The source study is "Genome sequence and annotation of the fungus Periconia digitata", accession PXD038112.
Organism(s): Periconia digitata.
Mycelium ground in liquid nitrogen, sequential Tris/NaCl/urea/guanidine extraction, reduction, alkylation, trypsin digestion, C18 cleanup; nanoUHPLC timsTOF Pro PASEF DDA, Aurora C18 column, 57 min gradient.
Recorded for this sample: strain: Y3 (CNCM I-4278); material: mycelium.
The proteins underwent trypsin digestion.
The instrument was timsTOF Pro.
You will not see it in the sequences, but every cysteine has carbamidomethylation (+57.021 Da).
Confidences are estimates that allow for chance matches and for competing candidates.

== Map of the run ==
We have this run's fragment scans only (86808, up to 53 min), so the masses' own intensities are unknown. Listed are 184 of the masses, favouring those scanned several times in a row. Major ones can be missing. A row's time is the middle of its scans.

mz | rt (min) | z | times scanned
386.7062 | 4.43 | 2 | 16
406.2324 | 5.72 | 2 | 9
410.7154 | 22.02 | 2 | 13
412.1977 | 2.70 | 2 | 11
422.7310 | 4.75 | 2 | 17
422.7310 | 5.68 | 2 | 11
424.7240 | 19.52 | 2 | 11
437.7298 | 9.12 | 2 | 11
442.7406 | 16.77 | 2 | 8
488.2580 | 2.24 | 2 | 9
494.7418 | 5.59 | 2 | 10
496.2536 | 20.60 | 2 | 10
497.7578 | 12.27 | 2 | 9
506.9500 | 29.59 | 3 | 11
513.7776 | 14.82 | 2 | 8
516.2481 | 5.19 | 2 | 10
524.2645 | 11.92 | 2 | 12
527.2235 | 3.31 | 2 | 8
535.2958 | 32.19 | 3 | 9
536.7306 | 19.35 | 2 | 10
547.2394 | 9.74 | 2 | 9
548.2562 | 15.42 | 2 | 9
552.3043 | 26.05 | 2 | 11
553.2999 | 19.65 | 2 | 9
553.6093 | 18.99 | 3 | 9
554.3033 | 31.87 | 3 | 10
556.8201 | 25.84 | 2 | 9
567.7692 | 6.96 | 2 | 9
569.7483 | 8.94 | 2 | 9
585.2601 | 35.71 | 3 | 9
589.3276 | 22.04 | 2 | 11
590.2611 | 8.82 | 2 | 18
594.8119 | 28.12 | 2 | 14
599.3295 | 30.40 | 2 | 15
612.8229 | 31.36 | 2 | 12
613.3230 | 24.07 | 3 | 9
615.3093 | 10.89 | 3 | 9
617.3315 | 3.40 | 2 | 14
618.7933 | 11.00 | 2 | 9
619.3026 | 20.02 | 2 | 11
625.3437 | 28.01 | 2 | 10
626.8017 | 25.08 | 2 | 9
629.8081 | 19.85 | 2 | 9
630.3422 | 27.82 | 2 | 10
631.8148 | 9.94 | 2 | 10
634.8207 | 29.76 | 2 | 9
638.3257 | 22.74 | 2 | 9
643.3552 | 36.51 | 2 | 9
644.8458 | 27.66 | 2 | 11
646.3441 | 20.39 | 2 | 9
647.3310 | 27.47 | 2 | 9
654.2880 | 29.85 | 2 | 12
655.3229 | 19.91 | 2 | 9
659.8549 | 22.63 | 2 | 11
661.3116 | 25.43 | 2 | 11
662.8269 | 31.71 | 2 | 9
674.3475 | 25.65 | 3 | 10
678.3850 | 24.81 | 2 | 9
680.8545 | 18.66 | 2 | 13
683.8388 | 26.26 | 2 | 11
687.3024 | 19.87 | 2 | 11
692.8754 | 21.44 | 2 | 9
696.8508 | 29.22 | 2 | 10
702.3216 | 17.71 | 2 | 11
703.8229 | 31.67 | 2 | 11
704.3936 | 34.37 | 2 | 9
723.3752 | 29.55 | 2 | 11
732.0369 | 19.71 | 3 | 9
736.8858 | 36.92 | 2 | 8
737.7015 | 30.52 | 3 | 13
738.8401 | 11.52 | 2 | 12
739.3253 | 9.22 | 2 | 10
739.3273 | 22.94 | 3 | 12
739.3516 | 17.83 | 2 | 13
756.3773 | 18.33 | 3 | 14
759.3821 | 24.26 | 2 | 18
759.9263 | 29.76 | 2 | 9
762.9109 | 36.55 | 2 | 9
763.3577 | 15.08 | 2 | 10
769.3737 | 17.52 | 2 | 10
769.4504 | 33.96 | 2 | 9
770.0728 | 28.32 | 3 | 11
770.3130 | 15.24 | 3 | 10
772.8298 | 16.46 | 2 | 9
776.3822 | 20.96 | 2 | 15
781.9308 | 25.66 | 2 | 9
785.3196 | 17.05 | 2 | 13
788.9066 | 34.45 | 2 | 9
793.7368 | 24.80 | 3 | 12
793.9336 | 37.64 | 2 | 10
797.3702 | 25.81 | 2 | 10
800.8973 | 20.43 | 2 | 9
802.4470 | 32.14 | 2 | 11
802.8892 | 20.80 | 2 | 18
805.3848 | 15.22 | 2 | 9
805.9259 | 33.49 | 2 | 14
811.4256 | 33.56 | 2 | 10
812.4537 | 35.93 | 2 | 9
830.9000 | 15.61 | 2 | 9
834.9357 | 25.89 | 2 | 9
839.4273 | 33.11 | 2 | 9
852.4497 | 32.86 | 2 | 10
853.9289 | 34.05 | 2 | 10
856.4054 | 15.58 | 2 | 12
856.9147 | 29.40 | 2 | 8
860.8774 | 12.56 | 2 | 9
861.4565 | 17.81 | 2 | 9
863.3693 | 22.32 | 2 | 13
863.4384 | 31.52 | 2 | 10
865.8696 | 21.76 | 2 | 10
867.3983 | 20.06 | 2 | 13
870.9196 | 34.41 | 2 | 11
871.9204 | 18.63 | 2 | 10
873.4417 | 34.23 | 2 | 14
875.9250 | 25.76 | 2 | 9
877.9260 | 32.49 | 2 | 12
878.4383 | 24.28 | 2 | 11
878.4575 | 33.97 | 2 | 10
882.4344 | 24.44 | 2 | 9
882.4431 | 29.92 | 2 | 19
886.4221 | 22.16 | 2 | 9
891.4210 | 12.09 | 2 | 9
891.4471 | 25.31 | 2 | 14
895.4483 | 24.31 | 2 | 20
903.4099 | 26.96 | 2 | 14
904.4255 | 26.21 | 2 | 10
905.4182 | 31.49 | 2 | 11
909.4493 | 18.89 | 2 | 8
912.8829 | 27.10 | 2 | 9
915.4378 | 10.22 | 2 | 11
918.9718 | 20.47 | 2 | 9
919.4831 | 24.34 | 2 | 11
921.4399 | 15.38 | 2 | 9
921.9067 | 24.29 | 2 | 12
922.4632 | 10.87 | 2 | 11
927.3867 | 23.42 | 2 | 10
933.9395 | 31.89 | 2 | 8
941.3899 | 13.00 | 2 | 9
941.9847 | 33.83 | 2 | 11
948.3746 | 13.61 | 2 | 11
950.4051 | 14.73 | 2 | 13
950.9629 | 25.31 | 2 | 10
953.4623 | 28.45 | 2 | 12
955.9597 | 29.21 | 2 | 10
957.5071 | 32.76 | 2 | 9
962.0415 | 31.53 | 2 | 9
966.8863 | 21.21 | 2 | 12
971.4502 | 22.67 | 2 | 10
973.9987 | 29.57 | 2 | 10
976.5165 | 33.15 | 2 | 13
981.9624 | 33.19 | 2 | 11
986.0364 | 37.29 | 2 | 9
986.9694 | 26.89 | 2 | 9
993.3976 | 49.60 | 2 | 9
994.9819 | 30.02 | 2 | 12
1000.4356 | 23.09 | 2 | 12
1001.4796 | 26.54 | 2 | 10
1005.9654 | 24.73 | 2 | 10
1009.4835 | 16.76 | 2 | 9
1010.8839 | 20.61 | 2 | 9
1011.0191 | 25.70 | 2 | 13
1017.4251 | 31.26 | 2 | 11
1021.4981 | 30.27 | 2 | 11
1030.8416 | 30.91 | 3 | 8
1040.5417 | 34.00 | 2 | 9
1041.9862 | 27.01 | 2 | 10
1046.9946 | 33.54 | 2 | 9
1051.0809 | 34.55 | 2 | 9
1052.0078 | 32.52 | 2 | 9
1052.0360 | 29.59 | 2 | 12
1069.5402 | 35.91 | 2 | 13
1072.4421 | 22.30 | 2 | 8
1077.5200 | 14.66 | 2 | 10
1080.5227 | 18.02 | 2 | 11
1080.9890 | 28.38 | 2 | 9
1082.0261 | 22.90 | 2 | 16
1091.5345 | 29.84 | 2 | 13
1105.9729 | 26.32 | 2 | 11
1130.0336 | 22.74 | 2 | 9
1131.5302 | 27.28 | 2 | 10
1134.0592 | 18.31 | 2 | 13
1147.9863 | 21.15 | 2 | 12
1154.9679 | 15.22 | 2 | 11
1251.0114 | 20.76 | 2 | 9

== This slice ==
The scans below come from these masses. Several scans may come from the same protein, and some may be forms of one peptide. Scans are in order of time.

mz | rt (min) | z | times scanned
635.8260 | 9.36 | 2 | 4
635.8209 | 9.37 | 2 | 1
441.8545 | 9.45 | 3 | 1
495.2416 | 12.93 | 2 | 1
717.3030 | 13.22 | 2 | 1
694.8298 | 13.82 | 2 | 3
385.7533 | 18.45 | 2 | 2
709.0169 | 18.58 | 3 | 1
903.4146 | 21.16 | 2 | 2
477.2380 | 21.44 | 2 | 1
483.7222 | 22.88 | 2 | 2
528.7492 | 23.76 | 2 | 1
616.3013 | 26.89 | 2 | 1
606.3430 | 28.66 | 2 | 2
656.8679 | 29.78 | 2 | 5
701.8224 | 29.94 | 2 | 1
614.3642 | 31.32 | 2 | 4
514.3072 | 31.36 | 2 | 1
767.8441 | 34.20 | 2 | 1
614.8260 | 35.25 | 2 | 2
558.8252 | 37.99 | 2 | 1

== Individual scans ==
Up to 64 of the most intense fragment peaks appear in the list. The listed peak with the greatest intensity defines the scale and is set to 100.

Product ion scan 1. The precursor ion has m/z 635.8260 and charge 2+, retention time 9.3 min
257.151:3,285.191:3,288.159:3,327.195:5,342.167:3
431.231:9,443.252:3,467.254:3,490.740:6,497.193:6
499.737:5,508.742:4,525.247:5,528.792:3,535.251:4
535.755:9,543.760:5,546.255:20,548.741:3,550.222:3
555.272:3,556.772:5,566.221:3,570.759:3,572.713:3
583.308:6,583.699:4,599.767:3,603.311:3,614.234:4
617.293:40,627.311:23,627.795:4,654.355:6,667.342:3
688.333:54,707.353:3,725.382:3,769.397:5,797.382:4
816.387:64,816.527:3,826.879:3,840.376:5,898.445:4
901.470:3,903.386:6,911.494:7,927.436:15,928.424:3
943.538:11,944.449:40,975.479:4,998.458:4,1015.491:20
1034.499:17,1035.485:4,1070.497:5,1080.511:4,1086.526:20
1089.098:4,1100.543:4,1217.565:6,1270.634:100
Top candidate: ALAAQQAADQQR
Posterior probability: 0.99
Assigned peaks:
431.231  y3
546.255  y4
617.293  y5
688.333  y6
816.387  y7
944.449  y8
1015.491  y9
1086.526  y10
543.760  y10(2+)
327.195  b4
583.308  b6
654.355  b7
725.382  b8
927.436  y8-NH3
998.458  y9-NH3
499.737  y9-NH3(2+)
535.251  y10-NH3(2+)
627.311  p-NH3(2+)
1270.634  p

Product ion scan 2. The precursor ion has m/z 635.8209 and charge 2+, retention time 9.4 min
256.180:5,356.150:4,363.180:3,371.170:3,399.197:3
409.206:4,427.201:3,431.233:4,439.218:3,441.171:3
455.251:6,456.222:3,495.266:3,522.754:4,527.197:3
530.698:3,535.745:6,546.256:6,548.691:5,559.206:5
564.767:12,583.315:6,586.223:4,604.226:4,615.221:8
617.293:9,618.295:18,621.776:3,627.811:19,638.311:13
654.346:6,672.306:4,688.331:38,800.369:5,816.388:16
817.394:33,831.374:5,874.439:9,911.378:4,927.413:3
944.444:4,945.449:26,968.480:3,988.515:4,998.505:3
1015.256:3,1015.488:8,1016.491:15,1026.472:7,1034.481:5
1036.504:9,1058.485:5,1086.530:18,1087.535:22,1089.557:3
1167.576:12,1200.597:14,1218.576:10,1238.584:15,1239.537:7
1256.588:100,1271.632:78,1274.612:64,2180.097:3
Same precursor as scan 1 and at about the same time. The peaks in common include that scan's y3, y4, y5, y6, y7, y8, y9 and y10.
Top candidate: ALAAQQAADQQR
Posterior probability: 0.99
Assigned peaks:
431.233  y3
546.256  y4
617.293  y5
688.331  y6
816.388  y7
944.444  y8
1015.488  y9
1086.530  y10
455.251  b5
583.315  b6
654.346  b7
968.480  b10
927.413  y8-NH3
1087.535  y10 iso1

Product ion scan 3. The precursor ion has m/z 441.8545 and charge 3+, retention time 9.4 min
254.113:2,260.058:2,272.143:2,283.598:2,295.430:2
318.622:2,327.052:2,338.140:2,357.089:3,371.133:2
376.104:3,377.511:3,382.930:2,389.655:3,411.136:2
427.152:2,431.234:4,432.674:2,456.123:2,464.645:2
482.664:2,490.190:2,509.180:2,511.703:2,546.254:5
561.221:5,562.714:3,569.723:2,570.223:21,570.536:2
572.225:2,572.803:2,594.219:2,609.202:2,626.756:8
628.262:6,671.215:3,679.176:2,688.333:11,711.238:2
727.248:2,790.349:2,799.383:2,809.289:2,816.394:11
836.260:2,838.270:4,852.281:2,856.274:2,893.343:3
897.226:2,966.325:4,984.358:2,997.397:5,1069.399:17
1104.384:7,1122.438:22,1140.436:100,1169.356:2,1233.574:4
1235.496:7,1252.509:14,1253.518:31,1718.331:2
Top candidate: no peptide assigned

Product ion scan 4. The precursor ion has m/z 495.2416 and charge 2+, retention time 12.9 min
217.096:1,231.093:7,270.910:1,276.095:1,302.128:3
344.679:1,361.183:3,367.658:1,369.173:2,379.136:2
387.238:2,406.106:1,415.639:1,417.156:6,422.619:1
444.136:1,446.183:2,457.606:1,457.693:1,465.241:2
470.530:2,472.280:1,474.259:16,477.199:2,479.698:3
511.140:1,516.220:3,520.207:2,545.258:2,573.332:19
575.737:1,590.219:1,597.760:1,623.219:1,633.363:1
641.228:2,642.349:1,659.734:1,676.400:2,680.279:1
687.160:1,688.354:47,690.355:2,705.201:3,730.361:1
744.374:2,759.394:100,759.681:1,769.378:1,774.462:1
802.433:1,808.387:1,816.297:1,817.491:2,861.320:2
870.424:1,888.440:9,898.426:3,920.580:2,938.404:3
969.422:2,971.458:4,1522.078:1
Top candidate: TEADVIEGR
Posterior probability: 0.99
Assigned peaks:
361.183  y3
474.259  y4
573.332  y5
688.354  y6
344.679  y6(2+)
759.394  y7
888.440  y8
231.093  b2
302.128  b3
417.156  b4
516.220  b5
870.424  y8-H2O

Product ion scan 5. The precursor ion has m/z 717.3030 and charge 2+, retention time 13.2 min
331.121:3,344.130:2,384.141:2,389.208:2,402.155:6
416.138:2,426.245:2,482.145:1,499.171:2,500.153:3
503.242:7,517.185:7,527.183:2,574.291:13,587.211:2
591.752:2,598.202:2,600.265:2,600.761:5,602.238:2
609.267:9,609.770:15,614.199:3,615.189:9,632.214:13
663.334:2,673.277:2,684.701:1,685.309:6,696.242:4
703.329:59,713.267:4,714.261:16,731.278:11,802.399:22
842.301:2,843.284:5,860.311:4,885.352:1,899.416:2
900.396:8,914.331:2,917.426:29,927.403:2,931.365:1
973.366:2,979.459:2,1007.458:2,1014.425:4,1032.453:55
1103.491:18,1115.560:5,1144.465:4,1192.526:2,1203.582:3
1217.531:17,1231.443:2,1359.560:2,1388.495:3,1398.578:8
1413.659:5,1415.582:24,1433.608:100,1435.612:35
Top candidate: SENADDVEANVDR
Posterior probability: 0.99
Assigned peaks:
389.208  y3
574.291  y5
703.329  y6
802.399  y7
917.426  y8
1032.453  y9
1103.491  y10
1217.531  y11
609.267  y11(2+)
331.121  b3
402.155  b4
517.185  b5
632.214  b6
731.278  b7
860.311  b8
931.365  b9
1144.465  b11
899.416  y8-H2O
900.396  y8-NH3
600.265  y11-H2O(2+)
600.761  y11-NH3(2+)
499.171  b5-H2O
500.153  b5-NH3
614.199  b6-H2O
615.189  b6-NH3
713.267  b7-H2O
714.261  b7-NH3
842.301  b8-H2O
843.284  b8-NH3
914.331  b9-NH3
1433.608  p
416.138  int. NADD

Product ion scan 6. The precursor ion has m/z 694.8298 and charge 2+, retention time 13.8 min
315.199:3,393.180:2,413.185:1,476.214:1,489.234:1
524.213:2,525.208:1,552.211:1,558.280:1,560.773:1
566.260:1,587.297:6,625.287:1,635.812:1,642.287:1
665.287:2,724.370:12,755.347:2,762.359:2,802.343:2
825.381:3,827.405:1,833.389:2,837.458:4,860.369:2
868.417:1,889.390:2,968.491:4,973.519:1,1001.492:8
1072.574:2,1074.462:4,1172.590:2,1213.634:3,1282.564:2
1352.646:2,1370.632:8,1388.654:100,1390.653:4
Top candidate: TDGFMIHSGQPAK
Posterior probability: 0.99
Assigned peaks:
315.199  y3
724.370  y7
837.458  y8
968.491  y9
558.280  y10(2+)
1172.590  y11
552.211  b5
665.287  b6
802.343  b7
889.390  b8
1074.462  b10
524.213  a5
1388.654  p

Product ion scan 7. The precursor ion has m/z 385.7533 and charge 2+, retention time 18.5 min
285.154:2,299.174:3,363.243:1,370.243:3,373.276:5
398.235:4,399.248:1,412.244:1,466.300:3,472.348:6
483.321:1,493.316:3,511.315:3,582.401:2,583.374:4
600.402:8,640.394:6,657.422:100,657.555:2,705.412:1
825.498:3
Top candidate: LGQVLLK
Posterior probability: 0.95
Assigned peaks:
373.276  y3
472.348  y4
600.402  y5
657.422  y6
398.235  b4
511.315  b5
583.374  y5-NH3
640.394  y6-NH3
370.243  a4
483.321  a5
285.154  int. GQV

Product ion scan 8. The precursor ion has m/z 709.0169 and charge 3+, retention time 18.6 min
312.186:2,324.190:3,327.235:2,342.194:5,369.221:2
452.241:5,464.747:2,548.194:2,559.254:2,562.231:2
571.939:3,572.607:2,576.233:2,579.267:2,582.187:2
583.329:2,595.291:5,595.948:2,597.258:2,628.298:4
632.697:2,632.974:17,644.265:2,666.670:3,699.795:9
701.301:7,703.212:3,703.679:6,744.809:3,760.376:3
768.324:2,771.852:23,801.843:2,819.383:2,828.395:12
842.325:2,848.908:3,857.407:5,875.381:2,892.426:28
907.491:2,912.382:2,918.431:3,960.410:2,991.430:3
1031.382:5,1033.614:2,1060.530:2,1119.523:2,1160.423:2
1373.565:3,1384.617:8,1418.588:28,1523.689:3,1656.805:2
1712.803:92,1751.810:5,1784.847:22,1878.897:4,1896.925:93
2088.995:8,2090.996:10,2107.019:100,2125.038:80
Top candidate: EVLAGLTGEHKDDEDQQLK
Posterior probability: 0.90
Assigned peaks:
760.376  y6
628.298  y10(2+)
771.852  y13(2+)
828.395  y14(2+)
1712.803  y15
892.426  y16(2+)
1896.925  y17
819.383  y14-H2O(2+)
324.190  b3-H2O
2125.038  p

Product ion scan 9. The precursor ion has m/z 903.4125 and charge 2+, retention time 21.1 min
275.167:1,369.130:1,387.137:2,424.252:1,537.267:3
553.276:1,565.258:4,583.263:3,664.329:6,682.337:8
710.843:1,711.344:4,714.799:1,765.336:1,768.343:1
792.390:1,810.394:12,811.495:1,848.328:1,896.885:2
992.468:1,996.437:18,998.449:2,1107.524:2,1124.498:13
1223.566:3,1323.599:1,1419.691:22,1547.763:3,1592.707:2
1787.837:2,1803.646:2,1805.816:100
Top candidate: EEQPVVQPMSQDYGAK
Posterior probability: 0.90
Assigned peaks:
275.167  y3
768.343  y7
996.437  y9
1124.498  y10
1223.566  y11
1419.691  y13
1547.763  y14
583.263  b5
682.337  b6
810.394  b7
565.258  b5-H2O
664.329  b6-H2O
792.390  b7-H2O
1107.524  b10-H2O
1805.816  p
424.252  int. QPVV

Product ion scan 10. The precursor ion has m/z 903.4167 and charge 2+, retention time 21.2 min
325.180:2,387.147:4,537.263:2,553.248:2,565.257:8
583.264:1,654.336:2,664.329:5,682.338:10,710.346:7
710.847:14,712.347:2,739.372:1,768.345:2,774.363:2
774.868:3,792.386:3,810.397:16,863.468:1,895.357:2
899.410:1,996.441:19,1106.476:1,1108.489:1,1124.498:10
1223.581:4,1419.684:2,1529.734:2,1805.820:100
The same precursor as scan 9 and at about the same time. Recurring here: that scan's b5, b6, b7, y7, y9, y10, y11 and y13.
Top candidate: EEQPVVQPMSQDYGAK
Posterior probability: 0.90
Assigned peaks:
768.345  y7
996.441  y9
1124.498  y10
1223.581  y11
1419.684  y13
710.346  y13(2+)
774.363  y14(2+)
387.147  b3
583.264  b5
682.338  b6
810.397  b7
1106.476  y10-H2O
1529.734  y14-H2O
565.257  b5-H2O
664.329  b6-H2O
792.386  b7-H2O
1108.489  b10-NH3
1805.820  p
774.868  y14(2+) iso1

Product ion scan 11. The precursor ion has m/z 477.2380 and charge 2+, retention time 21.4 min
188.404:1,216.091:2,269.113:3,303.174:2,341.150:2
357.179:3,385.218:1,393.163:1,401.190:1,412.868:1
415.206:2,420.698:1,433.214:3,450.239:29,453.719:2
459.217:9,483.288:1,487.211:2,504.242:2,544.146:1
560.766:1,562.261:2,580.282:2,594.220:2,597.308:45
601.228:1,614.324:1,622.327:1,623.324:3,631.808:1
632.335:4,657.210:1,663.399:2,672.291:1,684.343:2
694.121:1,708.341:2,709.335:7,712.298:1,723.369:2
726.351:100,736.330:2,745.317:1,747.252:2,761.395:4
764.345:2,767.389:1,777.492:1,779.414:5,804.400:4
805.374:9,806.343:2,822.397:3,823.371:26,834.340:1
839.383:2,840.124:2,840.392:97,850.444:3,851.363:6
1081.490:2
Top candidate: LNEFFQR
Posterior probability: 0.99
Assigned peaks:
303.174  y2
450.239  y3
597.308  y4
726.351  y5
840.392  y6
420.698  y6(2+)
357.179  b3
504.242  b4
433.214  y3-NH3
580.282  y4-NH3
708.341  y5-H2O
709.335  y5-NH3
823.371  y6-NH3
487.211  b4-NH3

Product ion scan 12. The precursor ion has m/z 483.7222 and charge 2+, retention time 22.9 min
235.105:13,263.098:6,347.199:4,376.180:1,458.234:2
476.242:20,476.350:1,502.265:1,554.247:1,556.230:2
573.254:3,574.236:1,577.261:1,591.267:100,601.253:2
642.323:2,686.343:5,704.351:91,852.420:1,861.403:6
Top candidate: DFIDEATR
Posterior probability: 0.99
Assigned peaks:
347.199  y3
476.242  y4
591.267  y5
704.351  y6
263.098  b2
376.180  b3
458.234  y4-H2O
573.254  y5-H2O
574.236  y5-NH3
686.343  y6-H2O
235.105  a2

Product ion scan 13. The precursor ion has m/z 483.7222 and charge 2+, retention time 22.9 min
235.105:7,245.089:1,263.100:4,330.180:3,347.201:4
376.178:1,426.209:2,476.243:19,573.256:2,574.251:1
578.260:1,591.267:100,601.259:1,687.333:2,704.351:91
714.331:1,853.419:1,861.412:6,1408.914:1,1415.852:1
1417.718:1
Same precursor as scan 12 and at about the same time. Recurring here: that scan's b2, y3, y4, y5 and y6.
Top candidate: DFIDEATR
Posterior probability: 0.99
Assigned peaks:
347.201  y3
476.243  y4
591.267  y5
704.351  y6
426.209  y7(2+)
263.100  b2
573.256  y5-H2O
245.089  b2-H2O
235.105  a2

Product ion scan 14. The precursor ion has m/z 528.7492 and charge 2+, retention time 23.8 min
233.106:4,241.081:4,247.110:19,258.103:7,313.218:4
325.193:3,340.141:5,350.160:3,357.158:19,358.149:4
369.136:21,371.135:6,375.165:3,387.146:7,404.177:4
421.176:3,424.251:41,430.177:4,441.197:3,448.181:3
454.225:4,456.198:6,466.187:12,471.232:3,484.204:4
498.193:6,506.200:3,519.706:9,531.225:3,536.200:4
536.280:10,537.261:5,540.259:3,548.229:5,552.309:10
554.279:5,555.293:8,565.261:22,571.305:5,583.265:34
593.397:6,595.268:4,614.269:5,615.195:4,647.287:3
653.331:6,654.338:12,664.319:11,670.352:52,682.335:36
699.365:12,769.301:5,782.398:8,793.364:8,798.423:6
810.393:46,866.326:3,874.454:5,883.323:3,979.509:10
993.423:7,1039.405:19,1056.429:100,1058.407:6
Relative to scan 9, this peptide measures about 749.33 Da lighter. The peaks in common include that scan's b5, b6 and b7. Moved by the same mass: that scan's y9 to 247.110 (y2 here), y10 to 375.165 (y3 here), y13 to 670.352 (y6 here), y14 to 798.423 (y7 here).
Top candidate: EEQPVVQPM
Posterior probability: 0.99
Assigned peaks:
247.110  y2
375.165  y3
670.352  y6
798.423  y7
387.146  b3
484.204  b4
583.265  b5
682.335  b6
810.393  b7
357.158  y3-H2O
358.149  y3-NH3
653.331  y6-NH3
241.081  b2-H2O
369.136  b3-H2O
466.187  b4-H2O
565.261  b5-H2O
664.319  b6-H2O
793.364  b7-NH3
654.338  a6
782.398  a7
424.251  int. QPVV
454.225  int. EQPV

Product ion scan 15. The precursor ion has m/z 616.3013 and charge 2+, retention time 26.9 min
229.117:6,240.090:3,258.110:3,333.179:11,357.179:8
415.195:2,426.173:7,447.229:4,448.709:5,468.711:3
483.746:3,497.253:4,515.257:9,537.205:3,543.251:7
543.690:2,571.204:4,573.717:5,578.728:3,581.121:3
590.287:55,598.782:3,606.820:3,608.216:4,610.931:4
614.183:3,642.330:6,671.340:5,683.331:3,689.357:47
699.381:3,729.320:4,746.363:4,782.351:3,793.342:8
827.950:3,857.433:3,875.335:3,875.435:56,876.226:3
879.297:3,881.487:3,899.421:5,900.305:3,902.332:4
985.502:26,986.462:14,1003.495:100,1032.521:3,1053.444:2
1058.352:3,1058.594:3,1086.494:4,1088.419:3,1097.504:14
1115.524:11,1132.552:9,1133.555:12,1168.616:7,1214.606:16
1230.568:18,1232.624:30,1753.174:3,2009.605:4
Top candidate: VEQWVEQWK
Posterior probability: 0.99
Assigned peaks:
590.287  y4
689.357  y5
875.435  y6
1003.495  y7
1132.552  y8
229.117  b2
357.179  b3
543.251  b4
642.330  b5
899.421  b7
671.340  y5-H2O
857.433  y6-H2O
986.462  y7-NH3
1115.524  y8-NH3
515.257  a4
415.195  int. WVE

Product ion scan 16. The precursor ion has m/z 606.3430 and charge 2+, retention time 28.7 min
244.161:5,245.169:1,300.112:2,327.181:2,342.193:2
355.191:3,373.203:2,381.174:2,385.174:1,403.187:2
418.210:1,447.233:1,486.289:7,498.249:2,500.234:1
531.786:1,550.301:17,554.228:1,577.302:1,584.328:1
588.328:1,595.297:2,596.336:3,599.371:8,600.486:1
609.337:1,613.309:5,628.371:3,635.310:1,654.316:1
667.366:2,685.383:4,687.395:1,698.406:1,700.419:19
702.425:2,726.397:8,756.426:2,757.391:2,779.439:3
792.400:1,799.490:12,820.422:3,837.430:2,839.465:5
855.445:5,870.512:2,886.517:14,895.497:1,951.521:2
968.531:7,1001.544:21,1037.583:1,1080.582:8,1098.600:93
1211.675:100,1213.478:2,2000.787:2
Top candidate: LPDSVTIIEPK
Posterior probability: 0.99
Assigned peaks:
244.161  y2
373.203  y3
486.289  y4
599.371  y5
700.419  y6
799.490  y7
886.517  y8
1001.544  y9
1098.600  y10
613.309  b6
726.397  b7
968.531  b9
355.191  y3-H2O
342.193  y6-NH3(2+)
1080.582  y10-H2O
595.297  b6-H2O
698.406  a7
1211.675  p
500.234  int. PDSVT

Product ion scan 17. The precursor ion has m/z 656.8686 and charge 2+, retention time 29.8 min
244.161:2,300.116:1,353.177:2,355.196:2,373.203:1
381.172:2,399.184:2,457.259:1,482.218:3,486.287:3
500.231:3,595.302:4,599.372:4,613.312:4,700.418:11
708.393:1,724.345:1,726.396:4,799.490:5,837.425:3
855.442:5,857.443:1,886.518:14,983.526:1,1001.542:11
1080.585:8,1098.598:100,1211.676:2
Against scan 16, this peptide measures about 101.05 Da heavier. Shared peaks include scan 16's y3, y4, y5, y6, y7, y8, y9 and y10.
Top candidate: TLPDSVTIIEPK
Posterior probability: 0.99
Assigned peaks:
244.161  y2
373.203  y3
486.287  y4
599.372  y5
700.418  y6
799.490  y7
886.518  y8
1001.542  y9
1098.598  y10
1211.676  y11
613.312  b6
355.196  y3-H2O
983.526  y9-H2O
1080.585  y10-H2O
595.302  b6-H2O
300.116  int. PDS
399.184  int. PDSV
457.259  int. TIIE
500.231  int. PDSVT

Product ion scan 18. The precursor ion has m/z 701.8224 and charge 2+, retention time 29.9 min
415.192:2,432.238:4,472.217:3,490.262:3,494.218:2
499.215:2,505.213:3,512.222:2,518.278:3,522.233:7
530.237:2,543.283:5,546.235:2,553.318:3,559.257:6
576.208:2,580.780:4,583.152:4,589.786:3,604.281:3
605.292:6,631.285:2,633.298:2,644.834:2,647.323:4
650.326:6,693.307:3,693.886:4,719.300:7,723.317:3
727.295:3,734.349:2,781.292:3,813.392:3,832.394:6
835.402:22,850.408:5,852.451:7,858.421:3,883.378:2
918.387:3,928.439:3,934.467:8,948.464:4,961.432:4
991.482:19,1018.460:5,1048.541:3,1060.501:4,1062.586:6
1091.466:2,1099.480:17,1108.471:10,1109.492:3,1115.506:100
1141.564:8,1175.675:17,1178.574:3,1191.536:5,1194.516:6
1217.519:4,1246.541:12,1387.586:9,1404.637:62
Top candidate: VGMPGELDDGWAR
Posterior probability: 0.99
Assigned peaks:
432.238  y3
604.281  y5
719.300  y6
832.394  y7
961.432  y8
1018.460  y9
1115.506  y10
1246.541  y11
472.217  y8-H2O(2+)
693.307  p-NH3(2+)

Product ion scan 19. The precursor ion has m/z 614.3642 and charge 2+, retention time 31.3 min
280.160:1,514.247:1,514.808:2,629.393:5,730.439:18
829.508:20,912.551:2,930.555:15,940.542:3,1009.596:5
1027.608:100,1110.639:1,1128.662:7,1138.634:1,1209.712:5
Top candidate: VTPTVTDIIIR
Posterior probability: 0.99
Assigned peaks:
629.393  y5
730.439  y6
829.508  y7
930.555  y8
1027.608  y9
1128.662  y10
912.551  y8-H2O
1009.596  y9-H2O
1110.639  y10-H2O
280.160  b3-H2O
514.247  int. PTVTD

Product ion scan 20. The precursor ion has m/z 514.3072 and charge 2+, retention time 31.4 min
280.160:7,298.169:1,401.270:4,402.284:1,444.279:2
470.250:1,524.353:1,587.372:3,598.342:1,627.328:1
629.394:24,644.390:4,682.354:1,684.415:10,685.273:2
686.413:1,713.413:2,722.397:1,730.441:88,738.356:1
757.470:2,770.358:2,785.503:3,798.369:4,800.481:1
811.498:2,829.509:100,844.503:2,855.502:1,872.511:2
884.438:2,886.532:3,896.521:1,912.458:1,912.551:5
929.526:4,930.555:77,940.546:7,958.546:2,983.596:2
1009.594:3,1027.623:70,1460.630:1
Against scan 19, the neutral mass is about 200.11 Da lighter. Shared peaks include that scan's y5, y6, y7 and y8.
Top candidate: PTVTDIIIR
Posterior probability: 0.99
Assigned peaks:
629.394  y5
730.441  y6
829.509  y7
930.555  y8
627.328  b6
713.413  y6-NH3
811.498  y7-H2O
912.551  y8-H2O
280.160  b3-H2O
722.397  b7-H2O

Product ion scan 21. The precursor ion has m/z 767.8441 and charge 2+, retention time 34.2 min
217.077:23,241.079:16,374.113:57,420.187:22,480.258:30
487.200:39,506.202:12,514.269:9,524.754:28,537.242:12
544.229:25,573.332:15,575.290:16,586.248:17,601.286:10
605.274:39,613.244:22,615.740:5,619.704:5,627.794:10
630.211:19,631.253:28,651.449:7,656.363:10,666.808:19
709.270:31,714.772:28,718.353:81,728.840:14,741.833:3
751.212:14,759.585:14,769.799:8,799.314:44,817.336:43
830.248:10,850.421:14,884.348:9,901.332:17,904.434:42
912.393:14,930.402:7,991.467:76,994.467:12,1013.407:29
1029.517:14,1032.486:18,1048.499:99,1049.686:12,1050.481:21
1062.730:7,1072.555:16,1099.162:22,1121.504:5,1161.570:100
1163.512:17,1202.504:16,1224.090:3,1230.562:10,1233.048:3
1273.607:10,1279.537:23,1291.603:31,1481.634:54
Top candidate: DEELGSWIVDEDK
Posterior probability: 0.99
Assigned peaks:
506.202  y4
605.274  y5
718.353  y6
904.434  y7
991.467  y8
1048.499  y9
524.754  y9(2+)
1161.570  y10
374.113  b3
487.200  b4
544.229  b5
631.253  b6
817.336  b7
930.402  b8
1273.607  y11-NH3
613.244  b6-H2O
799.314  b7-H2O
912.393  b8-H2O
217.077  a2

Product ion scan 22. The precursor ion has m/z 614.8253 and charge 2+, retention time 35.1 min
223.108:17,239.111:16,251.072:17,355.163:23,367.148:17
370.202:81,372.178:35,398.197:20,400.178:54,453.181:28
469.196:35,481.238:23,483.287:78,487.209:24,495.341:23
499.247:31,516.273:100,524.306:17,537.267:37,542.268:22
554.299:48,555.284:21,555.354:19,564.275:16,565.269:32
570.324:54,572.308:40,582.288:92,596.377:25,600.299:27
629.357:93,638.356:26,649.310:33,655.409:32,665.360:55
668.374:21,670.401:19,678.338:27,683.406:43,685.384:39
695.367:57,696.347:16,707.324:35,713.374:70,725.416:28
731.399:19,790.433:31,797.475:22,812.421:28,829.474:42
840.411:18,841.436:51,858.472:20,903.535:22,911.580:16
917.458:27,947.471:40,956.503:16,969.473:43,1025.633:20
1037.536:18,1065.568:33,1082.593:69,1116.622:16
Top candidate: GDNISLIQQLQ
Posterior probability: 0.99
Assigned peaks:
516.273  y4
629.357  y5
829.474  y7
400.178  b4
487.209  b5
600.299  b6
713.374  b7
841.436  b8
1082.593  b10
499.247  y4-NH3
725.416  y6-NH3
469.196  b5-H2O
582.288  b6-H2O
695.367  b7-H2O
696.347  b7-NH3
1065.568  b10-NH3
685.384  a7
483.287  int. LIQQ

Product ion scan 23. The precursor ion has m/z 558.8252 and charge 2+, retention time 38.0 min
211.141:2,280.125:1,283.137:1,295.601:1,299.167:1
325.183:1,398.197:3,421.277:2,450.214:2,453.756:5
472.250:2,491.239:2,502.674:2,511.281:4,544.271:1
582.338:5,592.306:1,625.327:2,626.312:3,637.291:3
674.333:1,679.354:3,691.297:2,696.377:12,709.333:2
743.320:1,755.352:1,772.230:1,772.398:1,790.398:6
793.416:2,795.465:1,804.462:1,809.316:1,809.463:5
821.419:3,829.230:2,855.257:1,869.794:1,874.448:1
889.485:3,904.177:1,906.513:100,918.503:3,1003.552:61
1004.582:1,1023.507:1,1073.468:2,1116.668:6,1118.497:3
Top candidate: LPPINFIFR
Posterior probability: 0.99
Assigned peaks:
582.338  y4
696.377  y5
809.463  y6
906.513  y7
453.756  y7(2+)
1003.552  y8
211.141  b2
421.277  b4
795.465  b7
679.354  y5-NH3
889.485  y7-NH3
325.183  int. PIN
472.250  int. PINF

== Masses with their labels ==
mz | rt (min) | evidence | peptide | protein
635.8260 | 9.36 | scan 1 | ALAAQQAADQQR | 40S ribosomal protein S3 (A0A9W4XIP6)
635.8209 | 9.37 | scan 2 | ALAAQQAADQQR | 40S ribosomal protein S3 (A0A9W4XIP6)
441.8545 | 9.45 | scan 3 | not assigned | -
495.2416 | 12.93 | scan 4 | TEADVIEGR | HAD superfamily hydrolase (A0A9W4XDF4)
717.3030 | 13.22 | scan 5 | SENADDVEANVDR | Adenylate kinase isoenzyme 6 homolog (A0A9W4UEB9)
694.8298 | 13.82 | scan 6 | TDGFMIHSGQPAK | 40S ribosomal protein S3 (A0A9W4XIP6)
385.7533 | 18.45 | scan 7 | LGQVLLK | Small nuclear ribonucleoprotein E (A0A9W4UIH6)
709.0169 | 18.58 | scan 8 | EVLAGLTGEHKDDEDQQLK | HAD superfamily hydrolase (A0A9W4XDF4)
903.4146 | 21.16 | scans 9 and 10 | EEQPVVQPMSQDYGAK | 40S ribosomal protein S3 (A0A9W4XIP6)
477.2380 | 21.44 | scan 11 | LNEFFQR | 40S ribosomal protein S3 (A0A9W4XIP6)
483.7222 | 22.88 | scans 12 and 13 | DFIDEATR | 40S ribosomal protein S3 (A0A9W4XIP6)
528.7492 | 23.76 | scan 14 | EEQPVVQPM | 40S ribosomal protein S3 (A0A9W4XIP6)
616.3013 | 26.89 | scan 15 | VEQWVEQWK | Adenylate kinase isoenzyme 6 homolog (A0A9W4UEB9)
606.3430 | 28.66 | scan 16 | LPDSVTIIEPK | 40S ribosomal protein S3 (A0A9W4XIP6)
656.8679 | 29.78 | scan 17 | TLPDSVTIIEPK | 40S ribosomal protein S3 (A0A9W4XIP6)
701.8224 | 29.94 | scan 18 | VGMPGELDDGWAR | HAD superfamily hydrolase (A0A9W4XDF4)
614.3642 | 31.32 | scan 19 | VTPTVTDIIIR | 40S ribosomal protein S3 (A0A9W4XIP6)
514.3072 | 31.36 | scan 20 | PTVTDIIIR | 40S ribosomal protein S3 (A0A9W4XIP6)
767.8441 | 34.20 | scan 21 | DEELGSWIVDEDK | Adenylate kinase isoenzyme 6 homolog (A0A9W4UEB9)
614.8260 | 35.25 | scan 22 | GDNISLIQQLQ | Small nuclear ribonucleoprotein E (A0A9W4UIH6)
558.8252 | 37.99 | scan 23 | LPPINFIFR | Small nuclear ribonucleoprotein E (A0A9W4UIH6)

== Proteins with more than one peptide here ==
- Scans 1, 2, 6, 9, 10, 11, 12, 13, 14, 16, 17, 19 and 20: 10 peptides of 40S ribosomal protein S3 (PDIGIT_LOCUS6129, A0A9W4XIP6). These scans cover residues 24-30, 44-54, 156-176 and 206-245 of its 263 residues.
- Scans 4, 8 and 18: 3 peptides of HAD superfamily hydrolase (PDIGIT_LOCUS812, A0A9W4XDF4). These scans cover residues 227-245, 247-255 and 258-270 of its 291 residues.
- Scans 5, 15 and 21: 3 peptides of Adenylate kinase isoenzyme 6 homolog (PDIGIT_LOCUS6379, A0A9W4UEB9). These scans cover residues 50-62 and 150-171 of its 180 residues.
- Scans 7, 22 and 23: 3 peptides of Small nuclear ribonucleoprotein E (PDIGIT_LOCUS10302, A0A9W4UIH6). These scans cover residues 9-17 and 91-108 of its 108 residues.